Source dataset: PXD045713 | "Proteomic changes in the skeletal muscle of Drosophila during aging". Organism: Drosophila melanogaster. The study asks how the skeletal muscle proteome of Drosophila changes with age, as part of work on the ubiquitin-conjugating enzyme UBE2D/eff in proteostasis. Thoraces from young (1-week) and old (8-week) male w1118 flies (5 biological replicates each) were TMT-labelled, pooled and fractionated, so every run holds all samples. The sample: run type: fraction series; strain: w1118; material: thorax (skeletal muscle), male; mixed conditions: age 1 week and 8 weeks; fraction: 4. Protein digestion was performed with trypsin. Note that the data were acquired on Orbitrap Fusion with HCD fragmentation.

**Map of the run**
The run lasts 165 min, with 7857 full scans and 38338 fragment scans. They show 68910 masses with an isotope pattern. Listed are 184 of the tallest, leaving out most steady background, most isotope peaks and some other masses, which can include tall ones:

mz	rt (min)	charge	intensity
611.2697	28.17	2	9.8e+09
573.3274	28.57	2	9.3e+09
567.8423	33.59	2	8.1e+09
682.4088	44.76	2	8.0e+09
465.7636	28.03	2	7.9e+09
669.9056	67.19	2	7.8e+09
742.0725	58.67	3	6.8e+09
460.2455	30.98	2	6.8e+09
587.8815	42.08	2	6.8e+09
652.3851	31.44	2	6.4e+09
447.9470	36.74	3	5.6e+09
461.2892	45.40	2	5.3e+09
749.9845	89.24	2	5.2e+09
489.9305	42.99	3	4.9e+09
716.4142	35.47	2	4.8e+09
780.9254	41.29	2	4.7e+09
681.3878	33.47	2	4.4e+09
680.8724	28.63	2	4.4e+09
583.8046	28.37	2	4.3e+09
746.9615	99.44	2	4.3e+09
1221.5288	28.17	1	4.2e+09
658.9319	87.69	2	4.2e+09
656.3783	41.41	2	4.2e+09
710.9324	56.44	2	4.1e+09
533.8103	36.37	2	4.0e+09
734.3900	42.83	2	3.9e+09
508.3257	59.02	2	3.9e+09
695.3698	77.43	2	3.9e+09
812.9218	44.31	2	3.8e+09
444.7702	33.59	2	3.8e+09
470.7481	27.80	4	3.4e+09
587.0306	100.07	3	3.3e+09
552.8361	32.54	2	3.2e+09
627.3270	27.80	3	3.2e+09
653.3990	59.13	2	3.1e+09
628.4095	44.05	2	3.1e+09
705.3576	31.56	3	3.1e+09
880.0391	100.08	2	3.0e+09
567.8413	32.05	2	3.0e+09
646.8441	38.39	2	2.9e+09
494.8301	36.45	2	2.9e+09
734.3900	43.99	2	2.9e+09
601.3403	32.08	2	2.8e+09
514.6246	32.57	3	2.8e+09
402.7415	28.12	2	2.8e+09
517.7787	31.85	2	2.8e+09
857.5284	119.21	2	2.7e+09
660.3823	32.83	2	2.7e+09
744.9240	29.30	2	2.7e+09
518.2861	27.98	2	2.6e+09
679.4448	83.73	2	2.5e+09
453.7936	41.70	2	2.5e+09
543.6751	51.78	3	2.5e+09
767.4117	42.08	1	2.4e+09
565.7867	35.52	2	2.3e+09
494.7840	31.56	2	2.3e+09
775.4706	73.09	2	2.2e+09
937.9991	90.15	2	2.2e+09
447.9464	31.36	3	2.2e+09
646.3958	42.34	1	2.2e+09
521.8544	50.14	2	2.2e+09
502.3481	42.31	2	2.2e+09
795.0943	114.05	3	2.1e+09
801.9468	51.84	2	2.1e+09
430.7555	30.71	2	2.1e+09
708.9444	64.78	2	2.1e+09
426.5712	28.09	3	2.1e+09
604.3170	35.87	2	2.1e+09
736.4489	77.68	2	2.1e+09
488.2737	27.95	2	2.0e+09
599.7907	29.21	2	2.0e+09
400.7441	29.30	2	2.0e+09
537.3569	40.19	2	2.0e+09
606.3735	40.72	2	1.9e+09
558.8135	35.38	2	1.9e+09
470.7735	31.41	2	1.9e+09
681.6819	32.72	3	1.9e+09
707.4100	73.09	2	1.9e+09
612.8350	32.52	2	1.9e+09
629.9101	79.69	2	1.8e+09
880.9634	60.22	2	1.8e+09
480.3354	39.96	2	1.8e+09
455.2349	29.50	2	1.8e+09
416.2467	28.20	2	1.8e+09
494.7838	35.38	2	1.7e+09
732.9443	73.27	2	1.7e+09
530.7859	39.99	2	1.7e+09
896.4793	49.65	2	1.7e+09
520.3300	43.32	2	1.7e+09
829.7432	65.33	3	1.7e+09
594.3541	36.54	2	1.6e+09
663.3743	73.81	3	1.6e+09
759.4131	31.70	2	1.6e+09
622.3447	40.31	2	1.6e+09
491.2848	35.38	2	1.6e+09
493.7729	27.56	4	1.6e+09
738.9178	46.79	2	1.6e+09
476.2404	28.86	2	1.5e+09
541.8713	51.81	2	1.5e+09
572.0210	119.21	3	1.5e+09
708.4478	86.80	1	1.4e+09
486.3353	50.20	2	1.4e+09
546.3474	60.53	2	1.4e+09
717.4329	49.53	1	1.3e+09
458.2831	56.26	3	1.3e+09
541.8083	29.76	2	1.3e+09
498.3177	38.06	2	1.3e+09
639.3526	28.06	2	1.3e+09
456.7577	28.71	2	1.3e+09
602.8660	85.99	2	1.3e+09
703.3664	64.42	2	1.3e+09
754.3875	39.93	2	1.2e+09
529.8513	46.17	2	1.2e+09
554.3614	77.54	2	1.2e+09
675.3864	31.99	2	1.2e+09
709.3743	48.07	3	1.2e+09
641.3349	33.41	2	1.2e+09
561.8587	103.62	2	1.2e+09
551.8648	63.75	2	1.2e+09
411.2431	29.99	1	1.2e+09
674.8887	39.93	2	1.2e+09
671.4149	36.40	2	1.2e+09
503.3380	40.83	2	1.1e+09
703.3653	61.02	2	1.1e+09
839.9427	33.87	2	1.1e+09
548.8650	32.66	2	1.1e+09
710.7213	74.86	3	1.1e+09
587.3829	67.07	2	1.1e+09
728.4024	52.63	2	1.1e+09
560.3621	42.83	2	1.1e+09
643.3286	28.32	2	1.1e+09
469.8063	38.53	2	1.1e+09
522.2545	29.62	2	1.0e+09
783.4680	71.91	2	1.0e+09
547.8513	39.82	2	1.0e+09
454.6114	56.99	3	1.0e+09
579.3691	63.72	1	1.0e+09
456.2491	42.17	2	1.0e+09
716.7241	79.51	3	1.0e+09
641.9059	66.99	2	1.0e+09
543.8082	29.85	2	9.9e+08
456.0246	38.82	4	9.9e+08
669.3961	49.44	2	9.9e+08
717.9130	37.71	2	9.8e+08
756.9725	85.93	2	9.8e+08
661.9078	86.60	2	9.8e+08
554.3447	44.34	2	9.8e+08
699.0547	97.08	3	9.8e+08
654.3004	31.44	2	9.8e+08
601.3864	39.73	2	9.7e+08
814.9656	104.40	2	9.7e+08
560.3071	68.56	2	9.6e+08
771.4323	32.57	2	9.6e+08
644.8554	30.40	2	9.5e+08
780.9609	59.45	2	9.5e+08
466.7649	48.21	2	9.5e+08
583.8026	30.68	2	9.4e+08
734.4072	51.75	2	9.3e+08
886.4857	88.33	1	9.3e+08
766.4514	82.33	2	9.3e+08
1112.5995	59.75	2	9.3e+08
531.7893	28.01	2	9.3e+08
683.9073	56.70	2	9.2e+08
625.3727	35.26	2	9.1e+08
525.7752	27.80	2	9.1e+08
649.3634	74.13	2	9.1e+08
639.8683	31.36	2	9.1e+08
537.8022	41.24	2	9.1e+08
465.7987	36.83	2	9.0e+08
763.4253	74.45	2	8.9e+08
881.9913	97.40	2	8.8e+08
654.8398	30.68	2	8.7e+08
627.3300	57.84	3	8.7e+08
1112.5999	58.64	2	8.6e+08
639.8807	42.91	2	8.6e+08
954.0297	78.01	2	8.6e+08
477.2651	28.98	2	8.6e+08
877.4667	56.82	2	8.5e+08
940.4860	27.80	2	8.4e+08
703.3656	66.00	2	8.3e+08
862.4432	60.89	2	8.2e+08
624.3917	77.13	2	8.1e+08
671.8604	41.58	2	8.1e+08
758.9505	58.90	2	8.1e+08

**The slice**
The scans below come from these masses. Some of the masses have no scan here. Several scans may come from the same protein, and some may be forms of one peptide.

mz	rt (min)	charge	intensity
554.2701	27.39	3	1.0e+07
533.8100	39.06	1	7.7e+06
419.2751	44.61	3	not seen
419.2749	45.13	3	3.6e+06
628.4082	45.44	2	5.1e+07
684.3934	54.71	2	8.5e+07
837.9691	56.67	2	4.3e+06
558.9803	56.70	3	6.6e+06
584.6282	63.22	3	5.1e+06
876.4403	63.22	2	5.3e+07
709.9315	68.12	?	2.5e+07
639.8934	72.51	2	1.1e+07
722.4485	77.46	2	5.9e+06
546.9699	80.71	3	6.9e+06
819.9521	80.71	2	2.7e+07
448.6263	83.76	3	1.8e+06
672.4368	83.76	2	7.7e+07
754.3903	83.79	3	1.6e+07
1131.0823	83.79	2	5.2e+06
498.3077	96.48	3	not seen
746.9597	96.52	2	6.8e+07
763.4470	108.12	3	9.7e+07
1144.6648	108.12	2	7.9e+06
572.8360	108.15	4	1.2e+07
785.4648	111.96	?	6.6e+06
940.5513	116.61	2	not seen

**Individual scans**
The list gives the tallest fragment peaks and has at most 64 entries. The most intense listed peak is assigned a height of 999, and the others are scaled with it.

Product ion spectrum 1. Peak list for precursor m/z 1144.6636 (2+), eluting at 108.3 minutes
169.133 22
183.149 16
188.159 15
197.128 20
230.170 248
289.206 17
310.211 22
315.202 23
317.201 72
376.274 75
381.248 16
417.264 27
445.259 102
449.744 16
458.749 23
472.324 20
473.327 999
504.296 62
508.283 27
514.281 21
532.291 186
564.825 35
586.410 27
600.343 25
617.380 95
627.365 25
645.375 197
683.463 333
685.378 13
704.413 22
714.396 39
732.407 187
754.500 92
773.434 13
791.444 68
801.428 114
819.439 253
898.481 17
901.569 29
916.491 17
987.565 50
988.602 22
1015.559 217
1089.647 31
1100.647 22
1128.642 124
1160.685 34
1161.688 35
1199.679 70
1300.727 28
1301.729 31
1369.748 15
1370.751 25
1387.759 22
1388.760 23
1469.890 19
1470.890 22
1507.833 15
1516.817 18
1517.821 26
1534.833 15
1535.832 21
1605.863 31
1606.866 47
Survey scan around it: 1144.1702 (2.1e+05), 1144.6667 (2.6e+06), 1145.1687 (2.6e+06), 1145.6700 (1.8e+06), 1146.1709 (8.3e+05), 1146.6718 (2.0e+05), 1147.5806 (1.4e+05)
Peak identities: 376.27 y1 +K[TMT6plex]; 473.33 y2 +P; 586.41 y3 +L; 683.46 y4 +P; 754.50 y5 +A; 901.57 y6 +F; 988.60 y7 +S; 1089.65 y8 +T; 1160.69 y9 +A; 1469.89 y12 +PVI; 317.20 b1 +[TMT6plex]-S; 445.26 b2 +Q; 532.29 b3 +S; 645.38 b4 +I; 732.41 b5 +S; 819.44 b6 +S; 916.49 b7 +P; 1015.56 b8 +V; 1128.64 b9 +I; 1199.68 b10 +A; 1300.73 b11 +T; 1387.76 b12 +S; 1534.83 b13 +F; 1605.86 b14 +A; 514.28 b3-18; 627.37 b4-18; 714.40 b5-18; 801.43 b6-18; 898.48 b7-18; 1369.75 b12-18; 1516.82 b13-18; 289.21 a1; 417.26 a2; 504.30 a3; 617.38 a4; 704.41 a5; 791.44 a6; 987.57 a8; 1100.65 a9; 169.13 int(PV-28); 197.13 int(PV); 310.21 int(PVI); 381.25 int(PVIA); 230.17 whole tag; 1161.69 y9 iso1; 1301.73 b11 iso1; 1370.75 b12-18 iso1; 1388.76 b12 iso1; 1470.89 y12 iso1; 1517.82 b13-18 iso1; 1535.83 b13 iso1; 1606.87 b14 iso1
Top candidate: [TMT6plex]-SQSISSPVIATSFAPLPK[TMT6plex]
Confidence: near certain, 99%
Close rivals: none in contention

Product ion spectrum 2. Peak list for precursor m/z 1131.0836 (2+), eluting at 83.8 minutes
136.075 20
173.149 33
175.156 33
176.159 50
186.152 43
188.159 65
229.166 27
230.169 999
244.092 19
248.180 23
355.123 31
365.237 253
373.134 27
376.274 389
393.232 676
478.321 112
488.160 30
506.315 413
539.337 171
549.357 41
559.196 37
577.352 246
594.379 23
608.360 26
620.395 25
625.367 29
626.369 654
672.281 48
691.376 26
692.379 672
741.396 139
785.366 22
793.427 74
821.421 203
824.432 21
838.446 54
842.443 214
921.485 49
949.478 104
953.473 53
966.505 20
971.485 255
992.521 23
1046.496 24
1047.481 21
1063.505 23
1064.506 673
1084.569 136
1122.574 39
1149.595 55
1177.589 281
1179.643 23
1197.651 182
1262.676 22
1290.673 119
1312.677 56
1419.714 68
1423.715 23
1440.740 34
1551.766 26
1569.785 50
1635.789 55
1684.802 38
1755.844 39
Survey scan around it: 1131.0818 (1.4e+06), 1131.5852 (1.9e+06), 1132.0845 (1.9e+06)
Peak identities: 376.27 y1 +K[TMT6plex]; 539.34 y2 +Y; 626.37 y3 +S; 741.40 y4 +D; 842.44 y5 +T; 971.49 y6 +E; 1084.57 y7 +I; 1197.65 y8 +L; 1312.68 y9 +D; 1440.74 y10 +Q; 1569.79 y11 +E; 1684.80 y12 +D; 1755.84 y13 +A; 393.23 b1 +[TMT6plex]-Y; 506.32 b2 +L; 577.35 b3 +A; 692.38 b4 +D; 821.42 b5 +E; 949.48 b6 +Q; 1064.51 b7 +D; 1177.59 b8 +L; 1290.67 b9 +I; 1419.71 b10 +E; 1635.79 b12 +TD; 608.36 y3-18; 824.43 y5-18; 953.47 y6-18; 1179.64 y8-18; 1423.72 y10-17; 1551.77 y11-18; 1046.50 b7-18; 1047.48 b7-17; 365.24 a1; 478.32 a2; 549.36 a3; 793.43 a5; 921.49 a6; 1149.60 a8; 1262.68 a9; 1122.57 parent-17^2; 244.09 int(QD); 355.12 int(DEQ-18); 373.13 int(DEQ); 488.16 int(DEQD); 136.08 imm(Y); 230.17 whole tag
Top candidate: [TMT6plex]-YLADEQDLIETDSYK[TMT6plex]
Confidence: near certain, 99%
Close rivals: none in contention

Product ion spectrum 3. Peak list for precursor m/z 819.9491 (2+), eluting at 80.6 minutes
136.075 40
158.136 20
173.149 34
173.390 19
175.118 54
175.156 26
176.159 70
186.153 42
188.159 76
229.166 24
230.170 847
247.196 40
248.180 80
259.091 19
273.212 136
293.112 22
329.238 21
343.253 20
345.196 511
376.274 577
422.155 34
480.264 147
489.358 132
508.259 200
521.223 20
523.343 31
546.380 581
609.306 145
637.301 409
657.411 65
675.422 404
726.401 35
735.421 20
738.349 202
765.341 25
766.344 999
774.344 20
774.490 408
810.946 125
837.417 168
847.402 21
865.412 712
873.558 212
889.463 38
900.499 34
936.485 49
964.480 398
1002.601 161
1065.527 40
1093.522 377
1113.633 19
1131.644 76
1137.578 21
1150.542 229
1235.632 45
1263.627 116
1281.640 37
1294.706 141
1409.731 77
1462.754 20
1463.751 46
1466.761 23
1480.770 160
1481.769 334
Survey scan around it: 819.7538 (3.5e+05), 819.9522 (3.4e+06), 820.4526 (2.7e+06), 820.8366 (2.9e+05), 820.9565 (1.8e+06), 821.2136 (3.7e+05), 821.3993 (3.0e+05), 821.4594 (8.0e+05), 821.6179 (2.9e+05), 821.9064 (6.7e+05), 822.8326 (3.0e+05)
Peak identities: 376.27 y1 +K[TMT6plex]; 489.36 y2 +L; 546.38 y3 +G; 675.42 y4 +E; 774.49 y5 +V; 873.56 y6 +V; 1002.60 y7 +E; 1131.64 y8 +E; 1294.71 y9 +Y; 345.20 b1 +[TMT6plex]-D; 508.26 b2 +Y; 637.30 b3 +E; 766.34 b4 +E; 865.41 b5 +V; 964.48 b6 +V; 1093.52 b7 +E; 1150.54 b8 +G; 1263.63 b9 +L; 657.41 y4-18; 1113.63 y8-18; 847.40 b5-18; 480.26 a2; 609.31 a3; 738.35 a4; 837.42 a5; 936.49 a6; 1065.53 a7; 1235.63 a9; 810.95 parent-18^2; 259.09 int(EE); 293.11 int(YE); 422.16 int(YEE); 521.22 int(YEEV); 136.08 imm(Y); 230.17 whole tag
Top candidate: [TMT6plex]-DYEEVVEGLK[TMT6plex]
Confidence: near certain, 99%
Close rivals: none in contention

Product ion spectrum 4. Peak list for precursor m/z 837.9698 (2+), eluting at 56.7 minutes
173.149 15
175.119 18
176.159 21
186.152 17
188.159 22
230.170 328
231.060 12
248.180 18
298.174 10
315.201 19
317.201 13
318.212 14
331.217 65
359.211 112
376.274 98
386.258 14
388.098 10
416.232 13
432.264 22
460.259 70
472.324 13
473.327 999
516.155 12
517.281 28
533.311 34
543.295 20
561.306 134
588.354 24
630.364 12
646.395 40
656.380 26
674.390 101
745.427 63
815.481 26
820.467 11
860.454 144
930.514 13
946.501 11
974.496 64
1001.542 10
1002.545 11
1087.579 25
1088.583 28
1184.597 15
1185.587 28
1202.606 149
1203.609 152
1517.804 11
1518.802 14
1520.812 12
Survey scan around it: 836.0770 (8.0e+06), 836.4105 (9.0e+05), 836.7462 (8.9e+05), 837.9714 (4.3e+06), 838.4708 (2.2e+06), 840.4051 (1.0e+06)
Peak identities: 376.27 y1 +K[TMT6plex]; 473.33 y2 +P; 588.35 y3 +D; 815.48 y5 +NL; 930.51 y6 +D; 1001.54 y7 +A; 359.21 b1 +[TMT6plex]-E; 460.26 b2 +T; 561.31 b3 +T; 674.39 b4 +L; 745.43 b5 +A; 860.45 b6 +D; 974.50 b7 +N; 1087.58 b8 +L; 1202.61 b9 +D; 543.30 b3-18; 656.38 b4-18; 1184.60 b9-18; 1185.59 b9-17; 331.22 a1; 432.26 a2; 533.31 a3; 646.40 a4; 946.50 a7; 230.17 whole tag; 1002.55 y7 iso1; 1088.58 b8 iso1; 1203.61 b9 iso1
Top candidate: [TMT6plex]-ETTLADNLDPK[TMT6plex]
Confidence: near certain, 99%
Close rivals: none in contention

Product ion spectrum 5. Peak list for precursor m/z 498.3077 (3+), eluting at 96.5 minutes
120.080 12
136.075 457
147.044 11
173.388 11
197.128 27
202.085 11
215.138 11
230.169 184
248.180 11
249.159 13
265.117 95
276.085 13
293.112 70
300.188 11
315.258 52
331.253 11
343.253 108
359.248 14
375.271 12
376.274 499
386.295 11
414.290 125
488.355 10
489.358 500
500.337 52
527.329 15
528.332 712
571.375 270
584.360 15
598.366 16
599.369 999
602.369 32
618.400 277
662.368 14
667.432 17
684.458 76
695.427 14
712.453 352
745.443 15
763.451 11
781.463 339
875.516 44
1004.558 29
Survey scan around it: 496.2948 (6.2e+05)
Peak identities: 376.27 y1 +K[TMT6plex]; 489.36 y2 +L; 618.40 y3 +E; 781.46 y4 +Y; 343.25 b1 +[TMT6plex]-I; 414.29 b2 +A; 528.33 b3 +N; 599.37 b4 +A; 712.45 b5 +I; 875.52 b6 +Y; 1004.56 b7 +E; 359.25 y1-17; 763.45 y4-18; 695.43 b5-17; 315.26 a1; 386.30 a2; 500.34 a3; 571.38 a4; 684.46 a5; 265.12 int(YE-28); 293.11 int(YE); 136.08 imm(Y); 230.17 whole tag
Top candidate: [TMT6plex]-IANAIYELK[TMT6plex]
Confidence: near certain, 99%
Close rivals: none in contention

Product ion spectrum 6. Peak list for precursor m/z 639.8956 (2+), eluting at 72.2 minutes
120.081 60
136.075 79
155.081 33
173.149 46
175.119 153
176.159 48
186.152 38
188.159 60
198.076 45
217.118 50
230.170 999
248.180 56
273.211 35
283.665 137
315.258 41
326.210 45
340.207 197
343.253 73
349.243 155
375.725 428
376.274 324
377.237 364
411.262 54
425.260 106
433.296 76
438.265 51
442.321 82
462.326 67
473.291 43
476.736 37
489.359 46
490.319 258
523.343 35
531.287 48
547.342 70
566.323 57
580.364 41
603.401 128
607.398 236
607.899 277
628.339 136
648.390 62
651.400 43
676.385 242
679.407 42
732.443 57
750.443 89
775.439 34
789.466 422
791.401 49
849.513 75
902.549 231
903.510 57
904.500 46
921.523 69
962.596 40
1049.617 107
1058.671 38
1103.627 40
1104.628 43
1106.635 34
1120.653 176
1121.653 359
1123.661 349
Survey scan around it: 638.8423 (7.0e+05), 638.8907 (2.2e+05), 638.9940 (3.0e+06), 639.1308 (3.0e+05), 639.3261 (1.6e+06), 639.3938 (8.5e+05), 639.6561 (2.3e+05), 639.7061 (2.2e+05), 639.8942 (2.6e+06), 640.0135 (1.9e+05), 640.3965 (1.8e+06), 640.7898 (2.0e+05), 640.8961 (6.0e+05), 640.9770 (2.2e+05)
Peak identities: 376.27 y1 +K[TMT6plex]; 603.40 y3 +LN; 732.44 y4 +E; 902.55 y6 +IG; 377.24 b1 +[TMT6plex]-F; 490.32 b2 +I; 547.34 b3 +G; 676.39 b4 +E; 789.47 b5 +L; 903.51 b6 +N; 473.29 y2-17; 349.24 a1; 462.33 a2; 648.39 a4; 120.08 imm(F); 230.17 whole tag
Top candidate: [TMT6plex]-FIGELNK[TMT6plex]
Confidence: near certain, 98%
Close rivals: none in contention

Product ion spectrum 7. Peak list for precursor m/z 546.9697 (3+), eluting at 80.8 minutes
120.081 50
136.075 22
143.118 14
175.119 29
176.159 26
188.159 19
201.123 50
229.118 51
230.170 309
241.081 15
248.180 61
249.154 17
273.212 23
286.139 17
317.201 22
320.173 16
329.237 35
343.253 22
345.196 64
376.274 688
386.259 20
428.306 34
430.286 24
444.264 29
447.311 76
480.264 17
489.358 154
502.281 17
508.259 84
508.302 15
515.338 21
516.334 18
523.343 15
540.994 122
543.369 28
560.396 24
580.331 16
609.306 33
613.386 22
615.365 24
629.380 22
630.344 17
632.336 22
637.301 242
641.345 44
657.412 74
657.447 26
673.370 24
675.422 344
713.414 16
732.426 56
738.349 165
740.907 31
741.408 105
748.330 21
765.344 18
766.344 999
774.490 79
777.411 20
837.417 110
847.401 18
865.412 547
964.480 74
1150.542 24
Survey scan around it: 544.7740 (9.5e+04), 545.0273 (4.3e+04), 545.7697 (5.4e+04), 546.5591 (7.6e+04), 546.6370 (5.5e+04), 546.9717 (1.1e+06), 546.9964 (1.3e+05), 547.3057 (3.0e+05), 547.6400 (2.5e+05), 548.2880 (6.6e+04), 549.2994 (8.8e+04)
Same neutral mass as scan 3, at another charge and at about the same time. The peaks in common include scan 3's b4, b5, b6, b8, y1, y2, y4 and y5.
Peak identities: 376.27 y1 +K[TMT6plex]; 489.36 y2 +L; 675.42 y4 +EG; 774.49 y5 +V; 345.20 b1 +[TMT6plex]-D; 508.26 b2 +Y; 637.30 b3 +E; 766.34 b4 +E; 865.41 b5 +V; 964.48 b6 +V; 1150.54 b8 +EG; 657.41 y4-18; 748.33 b4-18; 847.40 b5-18; 317.20 a1; 480.26 a2; 609.31 a3; 738.35 a4; 837.42 a5; 201.12 int(EV-28); 229.12 int(EV); 286.14 int(VEG); 136.08 imm(Y); 230.17 whole tag
Top candidate: [TMT6plex]-DYEEVVEGLK[TMT6plex]
Confidence: near certain, 99%
Close rivals: none in contention

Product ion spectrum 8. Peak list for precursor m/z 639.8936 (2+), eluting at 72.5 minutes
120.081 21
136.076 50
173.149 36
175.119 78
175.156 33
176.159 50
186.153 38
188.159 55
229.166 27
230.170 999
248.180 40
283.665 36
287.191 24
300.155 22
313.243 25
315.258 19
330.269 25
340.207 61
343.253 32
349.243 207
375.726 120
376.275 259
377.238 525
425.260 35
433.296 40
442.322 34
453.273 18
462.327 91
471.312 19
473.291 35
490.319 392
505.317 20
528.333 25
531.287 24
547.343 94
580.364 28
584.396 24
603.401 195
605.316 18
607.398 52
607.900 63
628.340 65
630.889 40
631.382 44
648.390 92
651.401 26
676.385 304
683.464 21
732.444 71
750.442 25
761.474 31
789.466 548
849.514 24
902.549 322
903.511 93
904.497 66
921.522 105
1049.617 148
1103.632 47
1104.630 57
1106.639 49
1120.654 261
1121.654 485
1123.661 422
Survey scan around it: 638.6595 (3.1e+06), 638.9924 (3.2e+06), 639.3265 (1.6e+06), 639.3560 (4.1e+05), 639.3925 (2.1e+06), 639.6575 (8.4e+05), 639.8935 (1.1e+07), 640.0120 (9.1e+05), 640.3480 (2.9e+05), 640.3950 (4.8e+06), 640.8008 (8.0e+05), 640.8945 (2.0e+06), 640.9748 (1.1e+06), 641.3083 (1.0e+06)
Same precursor as scan 6 and at about the same time. The peaks in common include that scan's b3, b4, b5, b6, y1, y3, y4 and y6.
Peak identities: 376.28 y1 +K[TMT6plex]; 603.40 y3 +LN; 732.44 y4 +E; 902.55 y6 +IG; 377.24 b1 +[TMT6plex]-F; 490.32 b2 +I; 547.34 b3 +G; 676.39 b4 +E; 789.47 b5 +L; 903.51 b6 +N; 473.29 y2-17; 349.24 a1; 462.33 a2; 648.39 a4; 761.47 a5; 630.89 parent-18^2; 631.38 parent-17^2; 300.16 int(IGE); 120.08 imm(F); 230.17 whole tag
Top candidate: [TMT6plex]-FIGELNK[TMT6plex]
Confidence: near certain, 98%
Close rivals: none in contention

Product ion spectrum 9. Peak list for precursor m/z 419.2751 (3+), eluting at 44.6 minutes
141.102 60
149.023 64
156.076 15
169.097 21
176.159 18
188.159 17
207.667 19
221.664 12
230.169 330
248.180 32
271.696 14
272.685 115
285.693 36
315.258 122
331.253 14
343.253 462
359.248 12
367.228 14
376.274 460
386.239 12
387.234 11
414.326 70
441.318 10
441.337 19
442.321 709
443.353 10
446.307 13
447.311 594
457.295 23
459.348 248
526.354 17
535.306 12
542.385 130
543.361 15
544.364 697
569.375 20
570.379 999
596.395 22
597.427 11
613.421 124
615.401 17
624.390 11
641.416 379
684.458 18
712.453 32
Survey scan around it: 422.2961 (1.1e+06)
Peak identities: 376.27 y1 +K[TMT6plex]; 447.31 y2 +A; 544.36 y3 +P; 272.69 y3^2; 615.40 y4 +A; 343.25 b1 +[TMT6plex]-L; 442.32 b2 +V; 570.38 b3 +Q; 641.42 b4 +A; 712.45 b5 +A; 359.25 y1-17; 526.35 y3-18; 624.39 b4-17; 315.26 a1; 414.33 a2; 542.39 a3; 613.42 a4; 684.46 a5; 141.10 int(AP-28); 169.10 int(AP); 230.17 whole tag
Top candidate: [TMT6plex]-LVQAAPAK[TMT6plex]
Confidence: near certain, 99%
Close rivals: none in contention

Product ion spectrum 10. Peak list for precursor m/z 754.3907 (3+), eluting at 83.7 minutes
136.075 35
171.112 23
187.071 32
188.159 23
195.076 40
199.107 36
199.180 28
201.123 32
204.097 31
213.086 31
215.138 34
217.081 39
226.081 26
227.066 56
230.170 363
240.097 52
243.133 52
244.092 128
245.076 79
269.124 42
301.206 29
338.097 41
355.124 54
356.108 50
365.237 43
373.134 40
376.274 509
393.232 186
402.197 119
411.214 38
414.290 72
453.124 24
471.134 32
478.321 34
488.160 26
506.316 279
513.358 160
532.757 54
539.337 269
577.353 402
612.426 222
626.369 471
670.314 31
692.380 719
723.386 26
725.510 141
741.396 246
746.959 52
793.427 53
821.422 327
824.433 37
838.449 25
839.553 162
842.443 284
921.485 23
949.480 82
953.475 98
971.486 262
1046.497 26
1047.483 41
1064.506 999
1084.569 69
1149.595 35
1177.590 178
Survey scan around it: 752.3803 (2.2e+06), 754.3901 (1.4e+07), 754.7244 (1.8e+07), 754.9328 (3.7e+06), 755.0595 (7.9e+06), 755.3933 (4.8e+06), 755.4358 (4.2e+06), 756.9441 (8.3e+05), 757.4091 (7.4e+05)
Same neutral mass as scan 2, in a different charge state and at about the same time. Recurring here: scan 2's b8, y1, y2, y3, y4, y5, y6 and y7.
Peak identities: 376.27 y1 +K[TMT6plex]; 539.34 y2 +Y; 626.37 y3 +S; 741.40 y4 +D; 842.44 y5 +T; 971.49 y6 +E; 1084.57 y7 +I; 393.23 b1 +[TMT6plex]-Y; 506.32 b2 +L; 577.35 b3 +A; 692.38 b4 +D; 821.42 b5 +E; 949.48 b6 +Q; 1064.51 b7 +D; 1177.59 b8 +L; 723.39 y4-18; 824.43 y5-18; 953.48 y6-18; 1046.50 b7-18; 1047.48 b7-17; 365.24 a1; 478.32 a2; 793.43 a5; 921.49 a6; 1149.60 a8; 187.07 int(AD); 215.14 int(IE-28); 217.08 int(TD); 227.07 int(DE-18); 243.13 int(IE); 244.09 int(QD); 245.08 int(DE); 355.12 int(DEQ-18); 373.13 int(DEQ); 488.16 int(DEQD); 136.08 imm(Y); 230.17 whole tag
Top candidate: [TMT6plex]-YLADEQDLIETDSYK[TMT6plex]
Confidence: near certain, 99%
Close rivals: none in contention

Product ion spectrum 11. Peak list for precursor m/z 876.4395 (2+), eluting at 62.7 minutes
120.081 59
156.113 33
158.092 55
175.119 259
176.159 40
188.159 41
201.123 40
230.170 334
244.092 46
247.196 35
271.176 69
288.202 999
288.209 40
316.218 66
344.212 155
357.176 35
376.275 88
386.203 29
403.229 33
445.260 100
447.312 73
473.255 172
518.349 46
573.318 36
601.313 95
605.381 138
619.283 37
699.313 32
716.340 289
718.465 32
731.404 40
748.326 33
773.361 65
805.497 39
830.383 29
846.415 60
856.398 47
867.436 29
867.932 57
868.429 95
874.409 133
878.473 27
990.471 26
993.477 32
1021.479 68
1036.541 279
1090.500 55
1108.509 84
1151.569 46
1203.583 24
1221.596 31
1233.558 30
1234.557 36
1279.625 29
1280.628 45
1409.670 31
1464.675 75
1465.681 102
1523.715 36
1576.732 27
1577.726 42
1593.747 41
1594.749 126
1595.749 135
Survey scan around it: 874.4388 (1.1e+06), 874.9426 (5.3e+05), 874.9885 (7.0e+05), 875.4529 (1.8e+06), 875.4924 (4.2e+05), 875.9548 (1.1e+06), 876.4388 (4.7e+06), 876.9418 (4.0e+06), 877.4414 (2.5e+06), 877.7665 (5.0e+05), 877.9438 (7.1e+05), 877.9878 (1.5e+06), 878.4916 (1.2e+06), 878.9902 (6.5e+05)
Peak identities: 175.12 y1 +R; 288.20 y2 +L; 403.23 y3 +D; 731.40 y6 +SLQ; 878.47 y7 +F; 1036.54 y9 +GT; 1151.57 y10 +D; 1279.63 y11 +Q; 344.21 b1 +[TMT6plex]-N; 473.26 b2 +E; 601.31 b3 +Q; 716.34 b4 +D; 773.36 b5 +G; 874.41 b6 +T; 1021.48 b7 +F; 1108.51 b8 +S; 1221.60 b9 +L; 1464.68 b11 +QD; 158.09 y1-17; 271.18 y2-17; 386.20 y3-17; 699.31 b4-17; 856.40 b6-18; 1090.50 b8-18; 1203.58 b9-18; 316.22 a1; 445.26 a2; 573.32 a3; 846.42 a6; 993.48 a7; 867.44 parent-18^2; 867.93 parent-17^2; 201.12 int(SL); 244.09 int(QD); 357.18 int(LQD); 120.08 imm(F); 230.17 whole tag; 868.43 parent-17^2 iso1; 1280.63 y11 iso1; 1465.68 b11 iso1
Top candidate: [TMT6plex]-NEQDGTFSLQDLR
Confidence: near certain, 99%
Close rivals: none in contention

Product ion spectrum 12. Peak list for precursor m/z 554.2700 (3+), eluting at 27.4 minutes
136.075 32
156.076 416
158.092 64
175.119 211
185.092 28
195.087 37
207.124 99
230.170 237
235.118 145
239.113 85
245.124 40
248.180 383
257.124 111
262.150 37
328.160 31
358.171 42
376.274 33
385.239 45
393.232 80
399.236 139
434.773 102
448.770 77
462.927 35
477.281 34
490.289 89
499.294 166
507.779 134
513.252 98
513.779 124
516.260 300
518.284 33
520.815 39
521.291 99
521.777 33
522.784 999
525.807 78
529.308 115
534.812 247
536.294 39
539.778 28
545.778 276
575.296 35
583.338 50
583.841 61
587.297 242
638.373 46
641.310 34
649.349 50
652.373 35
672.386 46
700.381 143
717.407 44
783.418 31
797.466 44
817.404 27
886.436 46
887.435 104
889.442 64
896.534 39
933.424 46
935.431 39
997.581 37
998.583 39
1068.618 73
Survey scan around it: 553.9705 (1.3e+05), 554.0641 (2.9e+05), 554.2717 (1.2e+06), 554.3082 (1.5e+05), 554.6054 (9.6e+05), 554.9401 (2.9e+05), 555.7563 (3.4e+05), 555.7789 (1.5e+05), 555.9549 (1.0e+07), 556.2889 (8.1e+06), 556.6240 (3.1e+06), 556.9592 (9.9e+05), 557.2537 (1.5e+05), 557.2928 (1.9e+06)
Peak identities: 175.12 y1 +R; 513.25 y5; 641.31 y6 +Q; 393.23 b1 +[TMT6plex]-Y; 521.29 b2 +Q; 649.35 b3 +Q; 158.09 y1-17; 136.08 imm(Y); 230.17 whole tag
Top candidate: [TMT6plex]-YQQQDQQGGSHR
Confidence: likely, 80%
Close rivals: none in contention

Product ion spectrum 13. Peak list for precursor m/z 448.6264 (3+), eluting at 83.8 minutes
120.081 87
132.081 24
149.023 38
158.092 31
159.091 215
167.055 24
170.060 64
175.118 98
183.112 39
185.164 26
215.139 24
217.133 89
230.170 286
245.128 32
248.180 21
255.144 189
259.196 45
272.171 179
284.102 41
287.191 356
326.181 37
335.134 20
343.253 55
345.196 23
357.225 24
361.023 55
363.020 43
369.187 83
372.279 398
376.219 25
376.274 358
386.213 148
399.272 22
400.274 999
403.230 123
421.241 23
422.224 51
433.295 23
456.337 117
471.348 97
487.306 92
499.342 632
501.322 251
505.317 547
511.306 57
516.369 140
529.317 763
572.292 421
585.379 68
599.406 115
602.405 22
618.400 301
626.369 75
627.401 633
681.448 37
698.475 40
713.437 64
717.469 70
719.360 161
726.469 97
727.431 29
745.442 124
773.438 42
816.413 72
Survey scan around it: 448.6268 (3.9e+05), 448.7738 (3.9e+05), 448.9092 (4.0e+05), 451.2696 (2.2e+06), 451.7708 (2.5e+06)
Peak identities: 376.27 y1 +K[TMT6plex]; 505.32 y2 +E; 618.40 y3 +L; 717.47 y4 +V; 287.19 b1 +[TMT6plex]-G; 400.27 b2 +L; 499.34 b3 +V; 627.40 b4 +Q; 726.47 b5 +V; 487.31 y2-18; 259.20 a1; 372.28 a2; 471.35 a3; 599.41 a4; 698.48 a5; 230.17 whole tag
Top candidate: [TMT6plex]-GLVQVLEK[TMT6plex]
Confidence: near certain, 99%
Close rivals: none in contention

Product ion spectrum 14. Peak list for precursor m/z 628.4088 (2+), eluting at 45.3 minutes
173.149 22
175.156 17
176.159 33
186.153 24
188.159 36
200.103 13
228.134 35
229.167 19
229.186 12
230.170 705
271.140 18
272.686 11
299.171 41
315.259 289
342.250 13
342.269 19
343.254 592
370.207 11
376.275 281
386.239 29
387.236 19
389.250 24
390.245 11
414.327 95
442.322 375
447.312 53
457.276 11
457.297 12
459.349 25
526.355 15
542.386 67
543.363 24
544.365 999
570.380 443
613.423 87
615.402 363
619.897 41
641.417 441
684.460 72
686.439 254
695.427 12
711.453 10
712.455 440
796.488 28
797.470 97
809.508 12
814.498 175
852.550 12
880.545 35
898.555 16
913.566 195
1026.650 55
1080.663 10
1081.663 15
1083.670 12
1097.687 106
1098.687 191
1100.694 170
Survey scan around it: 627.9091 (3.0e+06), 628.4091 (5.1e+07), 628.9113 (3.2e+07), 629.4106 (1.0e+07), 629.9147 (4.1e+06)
Same neutral mass as scan 9, in a different charge state. Shared peaks include scan 9's b2, b3, b4, b5, y1, y2, y3 and y4.
Peak identities: 376.28 y1 +K[TMT6plex]; 447.31 y2 +A; 544.37 y3 +P; 615.40 y4 +A; 686.44 y5 +A; 814.50 y6 +Q; 913.57 y7 +V; 343.25 b1 +[TMT6plex]-L; 442.32 b2 +V; 570.38 b3 +Q; 641.42 b4 +A; 712.46 b5 +A; 809.51 b6 +P; 880.55 b7 +A; 526.36 y3-18; 797.47 y6-17; 695.43 b5-17; 315.26 a1; 414.33 a2; 542.39 a3; 613.42 a4; 684.46 a5; 852.55 a7; 619.90 parent-17^2; 200.10 int(QA); 228.13 int(VQ); 271.14 int(QAA); 299.17 int(VQA); 370.21 int(VQAA); 230.17 whole tag
Top candidate: [TMT6plex]-LVQAAPAK[TMT6plex]
Confidence: near certain, 99%
Close rivals: none in contention

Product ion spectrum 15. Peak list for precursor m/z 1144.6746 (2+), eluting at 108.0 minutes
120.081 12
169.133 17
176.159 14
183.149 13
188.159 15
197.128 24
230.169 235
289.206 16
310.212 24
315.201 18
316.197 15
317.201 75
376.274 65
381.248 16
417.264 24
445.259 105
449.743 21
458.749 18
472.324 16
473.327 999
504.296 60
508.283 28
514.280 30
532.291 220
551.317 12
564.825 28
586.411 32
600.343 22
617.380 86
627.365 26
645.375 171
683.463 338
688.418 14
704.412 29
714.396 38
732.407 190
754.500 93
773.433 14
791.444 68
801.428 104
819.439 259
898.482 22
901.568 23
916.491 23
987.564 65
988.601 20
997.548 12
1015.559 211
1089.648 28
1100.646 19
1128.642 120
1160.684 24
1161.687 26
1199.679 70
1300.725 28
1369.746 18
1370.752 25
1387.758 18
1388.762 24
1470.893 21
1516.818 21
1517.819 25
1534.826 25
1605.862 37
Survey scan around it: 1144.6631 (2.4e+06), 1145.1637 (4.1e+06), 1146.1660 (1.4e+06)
Same precursor as scan 1 and at about the same time. The peaks in common include that scan's y2, y3, y4, y5, y6, y7, y8 and y9.
Peak identities: 376.27 y1 +K[TMT6plex]; 473.33 y2 +P; 586.41 y3 +L; 683.46 y4 +P; 754.50 y5 +A; 901.57 y6 +F; 988.60 y7 +S; 1089.65 y8 +T; 1160.68 y9 +A; 317.20 b1 +[TMT6plex]-S; 445.26 b2 +Q; 532.29 b3 +S; 645.38 b4 +I; 732.41 b5 +S; 819.44 b6 +S; 916.49 b7 +P; 1015.56 b8 +V; 1128.64 b9 +I; 1199.68 b10 +A; 1300.73 b11 +T; 1387.76 b12 +S; 1534.83 b13 +F; 1605.86 b14 +A; 514.28 b3-18; 627.37 b4-18; 714.40 b5-18; 801.43 b6-18; 898.48 b7-18; 997.55 b8-18; 1369.75 b12-18; 1516.82 b13-18; 289.21 a1; 417.26 a2; 504.30 a3; 617.38 a4; 704.41 a5; 791.44 a6; 987.56 a8; 1100.65 a9; 169.13 int(PV-28); 197.13 int(PV); 310.21 int(PVI); 381.25 int(PVIA); 120.08 imm(F); 230.17 whole tag; 1161.69 y9 iso1; 1370.75 b12-18 iso1; 1388.76 b12 iso1; 1517.82 b13-18 iso1
Top candidate: [TMT6plex]-SQSISSPVIATSFAPLPK[TMT6plex]
Confidence: very likely, 90%
Close rivals: none in contention

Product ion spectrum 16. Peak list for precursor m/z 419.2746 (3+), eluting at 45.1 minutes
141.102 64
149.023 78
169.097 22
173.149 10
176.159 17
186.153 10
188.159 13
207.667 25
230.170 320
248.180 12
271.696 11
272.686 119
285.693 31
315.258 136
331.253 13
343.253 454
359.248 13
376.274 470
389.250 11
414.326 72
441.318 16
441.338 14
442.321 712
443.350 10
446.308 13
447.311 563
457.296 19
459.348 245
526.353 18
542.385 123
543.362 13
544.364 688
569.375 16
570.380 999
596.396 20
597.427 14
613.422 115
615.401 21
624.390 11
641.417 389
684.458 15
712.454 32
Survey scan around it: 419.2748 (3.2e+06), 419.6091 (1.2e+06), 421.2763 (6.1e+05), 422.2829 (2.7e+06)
The same neutral mass as scan 14, in a different charge state and at about the same time. The peaks in common include that scan's b2, b3, b4, b5, y1, y2, y3 and y4.
Peak identities: 376.27 y1 +K[TMT6plex]; 447.31 y2 +A; 544.36 y3 +P; 272.69 y3^2; 615.40 y4 +A; 343.25 b1 +[TMT6plex]-L; 442.32 b2 +V; 570.38 b3 +Q; 641.42 b4 +A; 712.45 b5 +A; 359.25 y1-17; 526.35 y3-18; 624.39 b4-17; 315.26 a1; 414.33 a2; 542.39 a3; 613.42 a4; 684.46 a5; 141.10 int(AP-28); 169.10 int(AP); 230.17 whole tag
Top candidate: [TMT6plex]-LVQAAPAK[TMT6plex]
Confidence: near certain, 99%
Close rivals: none in contention

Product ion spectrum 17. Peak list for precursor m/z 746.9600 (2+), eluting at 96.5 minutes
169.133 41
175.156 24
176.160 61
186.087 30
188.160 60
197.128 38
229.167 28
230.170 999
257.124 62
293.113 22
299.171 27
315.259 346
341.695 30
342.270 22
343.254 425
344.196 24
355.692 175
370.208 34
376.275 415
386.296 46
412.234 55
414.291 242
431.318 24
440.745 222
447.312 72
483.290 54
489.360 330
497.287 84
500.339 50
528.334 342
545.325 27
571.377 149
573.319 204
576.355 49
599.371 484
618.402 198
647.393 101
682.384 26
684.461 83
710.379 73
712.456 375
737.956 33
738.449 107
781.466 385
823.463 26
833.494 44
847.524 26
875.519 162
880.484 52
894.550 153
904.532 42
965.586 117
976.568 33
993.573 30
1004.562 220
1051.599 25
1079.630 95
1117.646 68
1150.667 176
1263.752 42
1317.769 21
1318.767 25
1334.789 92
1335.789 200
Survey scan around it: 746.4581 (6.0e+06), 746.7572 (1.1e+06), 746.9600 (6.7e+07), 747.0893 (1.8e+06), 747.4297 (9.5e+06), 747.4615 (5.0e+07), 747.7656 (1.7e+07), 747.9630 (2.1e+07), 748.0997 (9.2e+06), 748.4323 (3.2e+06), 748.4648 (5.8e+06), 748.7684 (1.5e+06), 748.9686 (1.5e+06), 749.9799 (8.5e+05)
Same neutral mass as scan 5, at another charge and at about the same time. Shared peaks include that scan's b4, b5, b6, b7, y1, y2, y3 and y4.
Peak identities: 376.28 y1 +K[TMT6plex]; 489.36 y2 +L; 618.40 y3 +E; 781.47 y4 +Y; 894.55 y5 +I; 965.59 y6 +A; 1079.63 y7 +N; 1150.67 y8 +A; 343.25 b1 +[TMT6plex]-I; 414.29 b2 +A; 528.33 b3 +N; 599.37 b4 +A; 712.46 b5 +I; 875.52 b6 +Y; 1004.56 b7 +E; 1117.65 b8 +L; 315.26 a1; 386.30 a2; 500.34 a3; 571.38 a4; 684.46 a5; 847.52 a6; 976.57 a7; 737.96 parent-18^2; 738.45 parent-17^2; 186.09 int(AN); 257.12 int(ANA); 293.11 int(YE); 299.17 int(NAI); 370.21 int(ANAI); 230.17 whole tag
Top candidate: [TMT6plex]-IANAIYELK[TMT6plex]
Confidence: near certain, 99%
Close rivals: none in contention
Likely co-fragmented peptide: [TMT6plex]-GGTQHLGLPVFASVAEAK[TMT6plex] (3+), giving 447.31 y2; 573.32 b4; 576.36 y3; 647.39 y4; 710.38 b5; 823.46 b6; 833.49 y6; 880.48 b7; 904.53 y7; 993.57 b8; 1051.60 y8

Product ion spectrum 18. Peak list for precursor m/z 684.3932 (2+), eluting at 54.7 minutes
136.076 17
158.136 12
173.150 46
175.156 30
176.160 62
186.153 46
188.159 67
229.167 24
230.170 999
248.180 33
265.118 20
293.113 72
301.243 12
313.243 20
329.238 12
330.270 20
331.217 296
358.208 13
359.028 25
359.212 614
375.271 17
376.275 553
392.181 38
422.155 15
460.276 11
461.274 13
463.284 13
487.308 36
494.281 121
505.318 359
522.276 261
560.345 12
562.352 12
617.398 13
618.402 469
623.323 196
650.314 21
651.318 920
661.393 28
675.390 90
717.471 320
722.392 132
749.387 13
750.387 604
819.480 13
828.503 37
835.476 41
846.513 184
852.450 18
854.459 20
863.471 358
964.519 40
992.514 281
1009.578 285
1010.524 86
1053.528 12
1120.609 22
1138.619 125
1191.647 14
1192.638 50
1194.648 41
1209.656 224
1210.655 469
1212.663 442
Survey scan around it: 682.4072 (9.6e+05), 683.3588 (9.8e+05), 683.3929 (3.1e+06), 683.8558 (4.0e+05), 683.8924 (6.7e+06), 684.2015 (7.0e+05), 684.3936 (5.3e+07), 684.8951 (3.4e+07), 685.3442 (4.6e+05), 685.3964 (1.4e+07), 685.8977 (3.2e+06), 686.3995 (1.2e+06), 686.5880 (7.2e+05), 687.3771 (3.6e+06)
Peak identities: 376.28 y1 +K[TMT6plex]; 505.32 y2 +E; 618.40 y3 +L; 717.47 y4 +V; 846.51 y5 +E; 1009.58 y6 +Y; 359.21 b1 +[TMT6plex]-E; 522.28 b2 +Y; 651.32 b3 +E; 750.39 b4 +V; 863.47 b5 +L; 992.51 b6 +E; 487.31 y2-18; 828.50 y5-18; 331.22 a1; 494.28 a2; 623.32 a3; 722.39 a4; 835.48 a5; 964.52 a6; 675.39 parent-18^2; 265.12 int(YE-28); 293.11 int(YE); 392.18 int(YEV); 136.08 imm(Y); 230.17 whole tag
Top candidate: [TMT6plex]-EYEVLEK[TMT6plex]
Confidence: near certain, 99%
Close rivals: none in contention

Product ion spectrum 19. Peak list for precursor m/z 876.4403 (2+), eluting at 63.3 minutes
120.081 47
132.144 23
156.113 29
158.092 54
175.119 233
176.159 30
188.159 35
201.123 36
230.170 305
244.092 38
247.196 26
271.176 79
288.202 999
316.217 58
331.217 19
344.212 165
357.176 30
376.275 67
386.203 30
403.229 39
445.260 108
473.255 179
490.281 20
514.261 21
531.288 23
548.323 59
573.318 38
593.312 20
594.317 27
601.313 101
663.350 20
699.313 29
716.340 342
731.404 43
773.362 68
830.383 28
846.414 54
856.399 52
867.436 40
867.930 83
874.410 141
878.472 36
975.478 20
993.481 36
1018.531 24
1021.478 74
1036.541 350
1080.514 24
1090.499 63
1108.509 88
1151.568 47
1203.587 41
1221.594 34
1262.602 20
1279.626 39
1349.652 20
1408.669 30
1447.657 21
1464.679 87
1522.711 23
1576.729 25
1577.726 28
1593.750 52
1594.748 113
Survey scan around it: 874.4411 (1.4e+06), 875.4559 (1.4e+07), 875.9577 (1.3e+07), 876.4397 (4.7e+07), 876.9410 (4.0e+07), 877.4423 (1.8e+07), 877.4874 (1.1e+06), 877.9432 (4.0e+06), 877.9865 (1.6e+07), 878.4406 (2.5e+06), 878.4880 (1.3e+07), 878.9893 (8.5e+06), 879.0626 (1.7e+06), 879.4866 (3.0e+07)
The same precursor as scan 11. Shared peaks include scan 11's y1, y2, y3, y6, y7, y9, y10 and y11.
Peak identities: 175.12 y1 +R; 288.20 y2 +L; 403.23 y3 +D; 531.29 y4 +Q; 731.40 y6 +SL; 878.47 y7 +F; 1036.54 y9 +GT; 1151.57 y10 +D; 1279.63 y11 +Q; 1408.67 y12 +E; 344.21 b1 +[TMT6plex]-N; 473.26 b2 +E; 601.31 b3 +Q; 716.34 b4 +D; 773.36 b5 +G; 874.41 b6 +T; 1021.48 b7 +F; 1108.51 b8 +S; 1221.59 b9 +L; 1349.65 b10 +Q; 1464.68 b11 +D; 158.09 y1-17; 271.18 y2-17; 386.20 y3-17; 514.26 y4-17; 1018.53 y9-18; 1262.60 y11-17; 699.31 b4-17; 856.40 b6-18; 1090.50 b8-18; 1203.59 b9-18; 1447.66 b11-17; 316.22 a1; 445.26 a2; 573.32 a3; 846.41 a6; 993.48 a7; 1080.51 a8; 867.44 parent-18^2; 867.93 parent-17^2; 201.12 int(SL); 244.09 int(QD); 357.18 int(LQD); 120.08 imm(F); 230.17 whole tag
Top candidate: [TMT6plex]-NEQDGTFSLQDLR
Confidence: near certain, 99%
Close rivals: none in contention

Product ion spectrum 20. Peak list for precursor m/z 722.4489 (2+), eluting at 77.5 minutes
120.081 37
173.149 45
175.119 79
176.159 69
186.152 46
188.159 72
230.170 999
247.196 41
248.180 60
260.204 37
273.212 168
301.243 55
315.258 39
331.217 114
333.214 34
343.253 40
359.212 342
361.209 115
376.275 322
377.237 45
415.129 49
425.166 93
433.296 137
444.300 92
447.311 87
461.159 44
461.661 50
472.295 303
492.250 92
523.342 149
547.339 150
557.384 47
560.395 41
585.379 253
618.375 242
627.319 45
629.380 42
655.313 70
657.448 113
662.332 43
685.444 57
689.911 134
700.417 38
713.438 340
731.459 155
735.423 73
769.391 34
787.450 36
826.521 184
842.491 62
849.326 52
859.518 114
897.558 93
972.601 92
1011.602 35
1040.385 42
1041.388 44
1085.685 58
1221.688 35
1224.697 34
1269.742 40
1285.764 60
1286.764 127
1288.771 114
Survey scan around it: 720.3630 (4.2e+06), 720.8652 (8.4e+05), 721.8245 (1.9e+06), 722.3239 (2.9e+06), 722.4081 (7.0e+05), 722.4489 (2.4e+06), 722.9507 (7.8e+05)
Peak identities: 376.28 y1 +K[TMT6plex]; 433.30 y2 +G; 547.34 y3 +N; 618.38 y4 +A; 731.46 y5 +L; 859.52 y6 +Q; 972.60 y7 +L; 1085.69 y8 +L; 359.21 b1 +[TMT6plex]-E; 472.30 b2 +L; 585.38 b3 +L; 713.44 b4 +Q; 826.52 b5 +L; 897.56 b6 +A; 1011.60 b7 +N; 842.49 y6-17; 331.22 a1; 444.30 a2; 557.38 a3; 685.44 a4; 230.17 whole tag
Top candidate: [TMT6plex]-ELLQLANGK[TMT6plex]
Confidence: near certain, 99%
Close rivals: none in contention

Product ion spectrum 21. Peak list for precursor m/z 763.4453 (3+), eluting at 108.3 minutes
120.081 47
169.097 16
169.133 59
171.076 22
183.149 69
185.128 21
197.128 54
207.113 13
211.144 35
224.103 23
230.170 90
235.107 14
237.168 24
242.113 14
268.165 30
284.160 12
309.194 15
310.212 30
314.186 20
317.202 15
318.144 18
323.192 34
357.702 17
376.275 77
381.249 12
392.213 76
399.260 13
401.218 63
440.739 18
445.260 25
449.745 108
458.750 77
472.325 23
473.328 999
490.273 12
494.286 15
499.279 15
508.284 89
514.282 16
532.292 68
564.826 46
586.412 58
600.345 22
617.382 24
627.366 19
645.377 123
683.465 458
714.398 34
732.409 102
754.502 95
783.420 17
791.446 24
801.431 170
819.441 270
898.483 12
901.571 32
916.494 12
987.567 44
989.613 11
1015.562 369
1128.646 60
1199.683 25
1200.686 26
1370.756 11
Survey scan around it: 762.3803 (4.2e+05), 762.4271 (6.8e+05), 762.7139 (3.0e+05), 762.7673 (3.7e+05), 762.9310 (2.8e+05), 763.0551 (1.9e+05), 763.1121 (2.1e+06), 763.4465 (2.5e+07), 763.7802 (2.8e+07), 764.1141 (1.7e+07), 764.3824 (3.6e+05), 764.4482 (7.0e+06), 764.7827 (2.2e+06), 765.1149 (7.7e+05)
Same neutral mass as scan 1, in a different charge state and at about the same time. Shared peaks include that scan's b9, b10, y1, y2, y3, y4, y5 and y6.
Peak identities: 376.28 y1 +K[TMT6plex]; 473.33 y2 +P; 237.17 y2^2; 586.41 y3 +L; 683.47 y4 +P; 754.50 y5 +A; 901.57 y6 +F; 317.20 b1 +[TMT6plex]-S; 445.26 b2 +Q; 532.29 b3 +S; 645.38 b4 +I; 732.41 b5 +S; 819.44 b6 +S; 916.49 b7 +P; 1015.56 b8 +V; 1128.65 b9 +I; 1199.68 b10 +A; 514.28 b3-18; 627.37 b4-18; 714.40 b5-18; 801.43 b6-18; 898.48 b7-18; 617.38 a4; 791.45 a6; 987.57 a8; 169.10 int(AP); 169.13 int(PV-28); 183.15 int(PL-28); 185.13 int(IA); 197.13 int(PV); 207.11 int(SF-28); 211.14 int(PL); 235.11 int(SF); 284.16 int(SPV); 310.21 int(PVI); 381.25 int(PVIA); 120.08 imm(F); 230.17 whole tag; 1200.69 b10 iso1
Top candidate: [TMT6plex]-SQSISSPVIATSFAPLPK[TMT6plex]
Confidence: near certain, 99%
Close rivals: none in contention

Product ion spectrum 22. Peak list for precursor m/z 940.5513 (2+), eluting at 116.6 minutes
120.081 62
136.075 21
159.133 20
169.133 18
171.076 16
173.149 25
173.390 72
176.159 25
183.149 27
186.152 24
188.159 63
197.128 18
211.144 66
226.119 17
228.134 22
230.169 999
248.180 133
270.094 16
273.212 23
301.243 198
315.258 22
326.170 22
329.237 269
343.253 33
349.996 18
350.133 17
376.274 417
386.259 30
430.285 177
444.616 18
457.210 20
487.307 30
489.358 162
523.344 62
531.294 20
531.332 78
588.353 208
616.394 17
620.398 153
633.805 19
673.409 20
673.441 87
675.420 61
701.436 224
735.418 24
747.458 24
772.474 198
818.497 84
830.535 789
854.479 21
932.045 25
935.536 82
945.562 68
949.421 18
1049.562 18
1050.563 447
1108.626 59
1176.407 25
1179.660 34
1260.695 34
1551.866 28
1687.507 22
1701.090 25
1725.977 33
Peak identities: 376.27 y1 +K[TMT6plex]; 489.36 y2 +L; 620.40 y3 +M; 830.54 y5 +PL; 945.56 y6 +D; 1108.63 y7 +Y; 1179.66 y8 +A; 1551.87 y12; 329.24 b1 +[TMT6plex]-V; 430.29 b2 +T; 531.33 b3 +T; 588.35 b4 +G; 701.44 b5 +L; 772.47 b6 +A; 935.54 b7 +Y; 1050.56 b8 +D; 1260.70 b10 +PL; 301.24 a1; 673.44 a5; 183.15 int(PL-28); 211.14 int(PL); 326.17 int(DPL); 350.13 int(AYD); 457.21 int(DPLM); 136.08 imm(Y); 230.17 whole tag
Top candidate: [TMT6plex]-VTTGLAYDPLMLK[TMT6plex]
Confidence: near certain, 99%
Close rivals: none in contention

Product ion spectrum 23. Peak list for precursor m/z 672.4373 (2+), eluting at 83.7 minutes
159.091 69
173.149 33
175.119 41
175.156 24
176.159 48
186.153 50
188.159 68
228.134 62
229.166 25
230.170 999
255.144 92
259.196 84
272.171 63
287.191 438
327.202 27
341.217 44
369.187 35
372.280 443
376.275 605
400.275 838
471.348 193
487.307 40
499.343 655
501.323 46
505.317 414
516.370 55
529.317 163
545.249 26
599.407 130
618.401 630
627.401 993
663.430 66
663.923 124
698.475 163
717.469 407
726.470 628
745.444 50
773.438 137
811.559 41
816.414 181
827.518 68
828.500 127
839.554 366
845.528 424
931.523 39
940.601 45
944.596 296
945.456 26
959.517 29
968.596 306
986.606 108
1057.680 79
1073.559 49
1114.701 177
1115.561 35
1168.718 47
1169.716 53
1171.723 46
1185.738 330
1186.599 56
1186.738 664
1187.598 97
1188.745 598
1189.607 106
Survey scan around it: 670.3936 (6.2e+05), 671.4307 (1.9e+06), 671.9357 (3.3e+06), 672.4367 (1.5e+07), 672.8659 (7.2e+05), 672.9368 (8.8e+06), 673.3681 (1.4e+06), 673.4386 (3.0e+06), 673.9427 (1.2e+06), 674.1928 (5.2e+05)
The same neutral mass as scan 13, at another charge and at about the same time. Shared peaks include scan 13's b2, b3, b4, b5, y1, y2, y3 and y4.
Peak identities: 376.28 y1 +K[TMT6plex]; 505.32 y2 +E; 618.40 y3 +L; 717.47 y4 +V; 845.53 y5 +Q; 944.60 y6 +V; 1057.68 y7 +L; 287.19 b1 +[TMT6plex]-G; 400.28 b2 +L; 499.34 b3 +V; 627.40 b4 +Q; 726.47 b5 +V; 839.55 b6 +L; 968.60 b7 +E; 487.31 y2-18; 827.52 y5-18; 828.50 y5-17; 259.20 a1; 372.28 a2; 471.35 a3; 599.41 a4; 698.48 a5; 811.56 a6; 940.60 a7; 663.43 parent-18^2; 663.92 parent-17^2; 228.13 int(VQ); 327.20 int(VQV); 341.22 int(LVQ); 230.17 whole tag
Top candidate: [TMT6plex]-GLVQVLEK[TMT6plex]
Confidence: near certain, 99%
Close rivals: none in contention
Likely co-fragmented peptide: [TMT6plex]-GLEPFWNPR (2+), giving 175.12 y1; 272.17 y2; 529.32 b3; 773.44 b5; 816.41 y6; 945.46 y7; 959.52 b6; 1073.56 b7

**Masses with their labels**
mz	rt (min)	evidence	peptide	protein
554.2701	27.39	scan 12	[TMT6plex]-YQQQDQQGGSHR (uncertain)	dNAT1, if the peptide is right
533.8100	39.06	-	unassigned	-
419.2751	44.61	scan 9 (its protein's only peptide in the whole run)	[TMT6plex]-LVQAAPAK[TMT6plex]	ND-13B (rests on one peptide)
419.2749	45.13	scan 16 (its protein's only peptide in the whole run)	[TMT6plex]-LVQAAPAK[TMT6plex]	ND-13B (rests on one peptide)
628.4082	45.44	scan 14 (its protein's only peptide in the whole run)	[TMT6plex]-LVQAAPAK[TMT6plex]	ND-13B (rests on one peptide)
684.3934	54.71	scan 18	[TMT6plex]-EYEVLEK[TMT6plex]	Tbca
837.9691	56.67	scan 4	[TMT6plex]-ETTLADNLDPK[TMT6plex]	dNAT1
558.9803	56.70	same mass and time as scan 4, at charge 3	[TMT6plex]-ETTLADNLDPK[TMT6plex]	dNAT1
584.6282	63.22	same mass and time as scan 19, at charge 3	[TMT6plex]-NEQDGTFSLQDLR	LD34157p (Q9VCK6)
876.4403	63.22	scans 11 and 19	[TMT6plex]-NEQDGTFSLQDLR	LD34157p (Q9VCK6)
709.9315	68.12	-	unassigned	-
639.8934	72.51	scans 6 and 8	[TMT6plex]-FIGELNK[TMT6plex]	dNAT1
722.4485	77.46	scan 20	[TMT6plex]-ELLQLANGK[TMT6plex]	HDAC4
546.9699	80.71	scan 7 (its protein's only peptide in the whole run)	[TMT6plex]-DYEEVVEGLK[TMT6plex]	RE60105p (Q9VU04) (rests on one peptide)
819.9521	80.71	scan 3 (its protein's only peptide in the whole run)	[TMT6plex]-DYEEVVEGLK[TMT6plex]	RE60105p (Q9VU04) (rests on one peptide)
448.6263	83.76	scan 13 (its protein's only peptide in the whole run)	[TMT6plex]-GLVQVLEK[TMT6plex]	beg (rests on one peptide)
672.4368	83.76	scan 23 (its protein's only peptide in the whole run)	[TMT6plex]-GLVQVLEK[TMT6plex]	beg (rests on one peptide)
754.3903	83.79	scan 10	[TMT6plex]-YLADEQDLIETDSYK[TMT6plex]	Tbca
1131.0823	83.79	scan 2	[TMT6plex]-YLADEQDLIETDSYK[TMT6plex]	Tbca
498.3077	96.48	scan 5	[TMT6plex]-IANAIYELK[TMT6plex]	LD34157p (Q9VCK6)
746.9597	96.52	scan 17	[TMT6plex]-IANAIYELK[TMT6plex]	LD34157p (Q9VCK6)
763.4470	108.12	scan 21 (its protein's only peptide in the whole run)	[TMT6plex]-SQSISSPVIATSFAPLPK[TMT6plex]	Mtch (rests on one peptide)
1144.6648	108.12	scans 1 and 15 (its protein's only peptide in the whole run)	[TMT6plex]-SQSISSPVIATSFAPLPK[TMT6plex]	Mtch (rests on one peptide)
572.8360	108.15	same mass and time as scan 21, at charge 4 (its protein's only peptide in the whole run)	[TMT6plex]-SQSISSPVIATSFAPLPK[TMT6plex]	Mtch (rests on one peptide)
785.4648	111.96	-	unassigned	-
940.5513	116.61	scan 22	[TMT6plex]-VTTGLAYDPLMLK[TMT6plex]	HDAC4

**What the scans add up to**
- Scans 2, 10 and 18: 2 peptides of Tubulin-specific chaperone A (Tbca, Q9V9U7). These scans cover residues 74-95 of its 110 residues.
- Scans 4, 6 and 8: 2 peptides of Eukaryotic translation initiation factor 4 gamma 2 (dNAT1, Q5KTT4). These scans cover residues 684-690 and 1407-1417 of its 1526 residues. Scan 12 may belong here too.
- Scans 5, 11, 17 and 19: 2 peptides of LD34157p (Dmel\CG10184, Q9VCK6). These scans cover residues 111-123 and 275-283 of its 383 residues.
- Scans 20 and 22: 2 peptides of histone deacetylase (HDAC4, M9PHQ2). These scans cover residues 837-849 and 1142-1150 of its 1269 residues.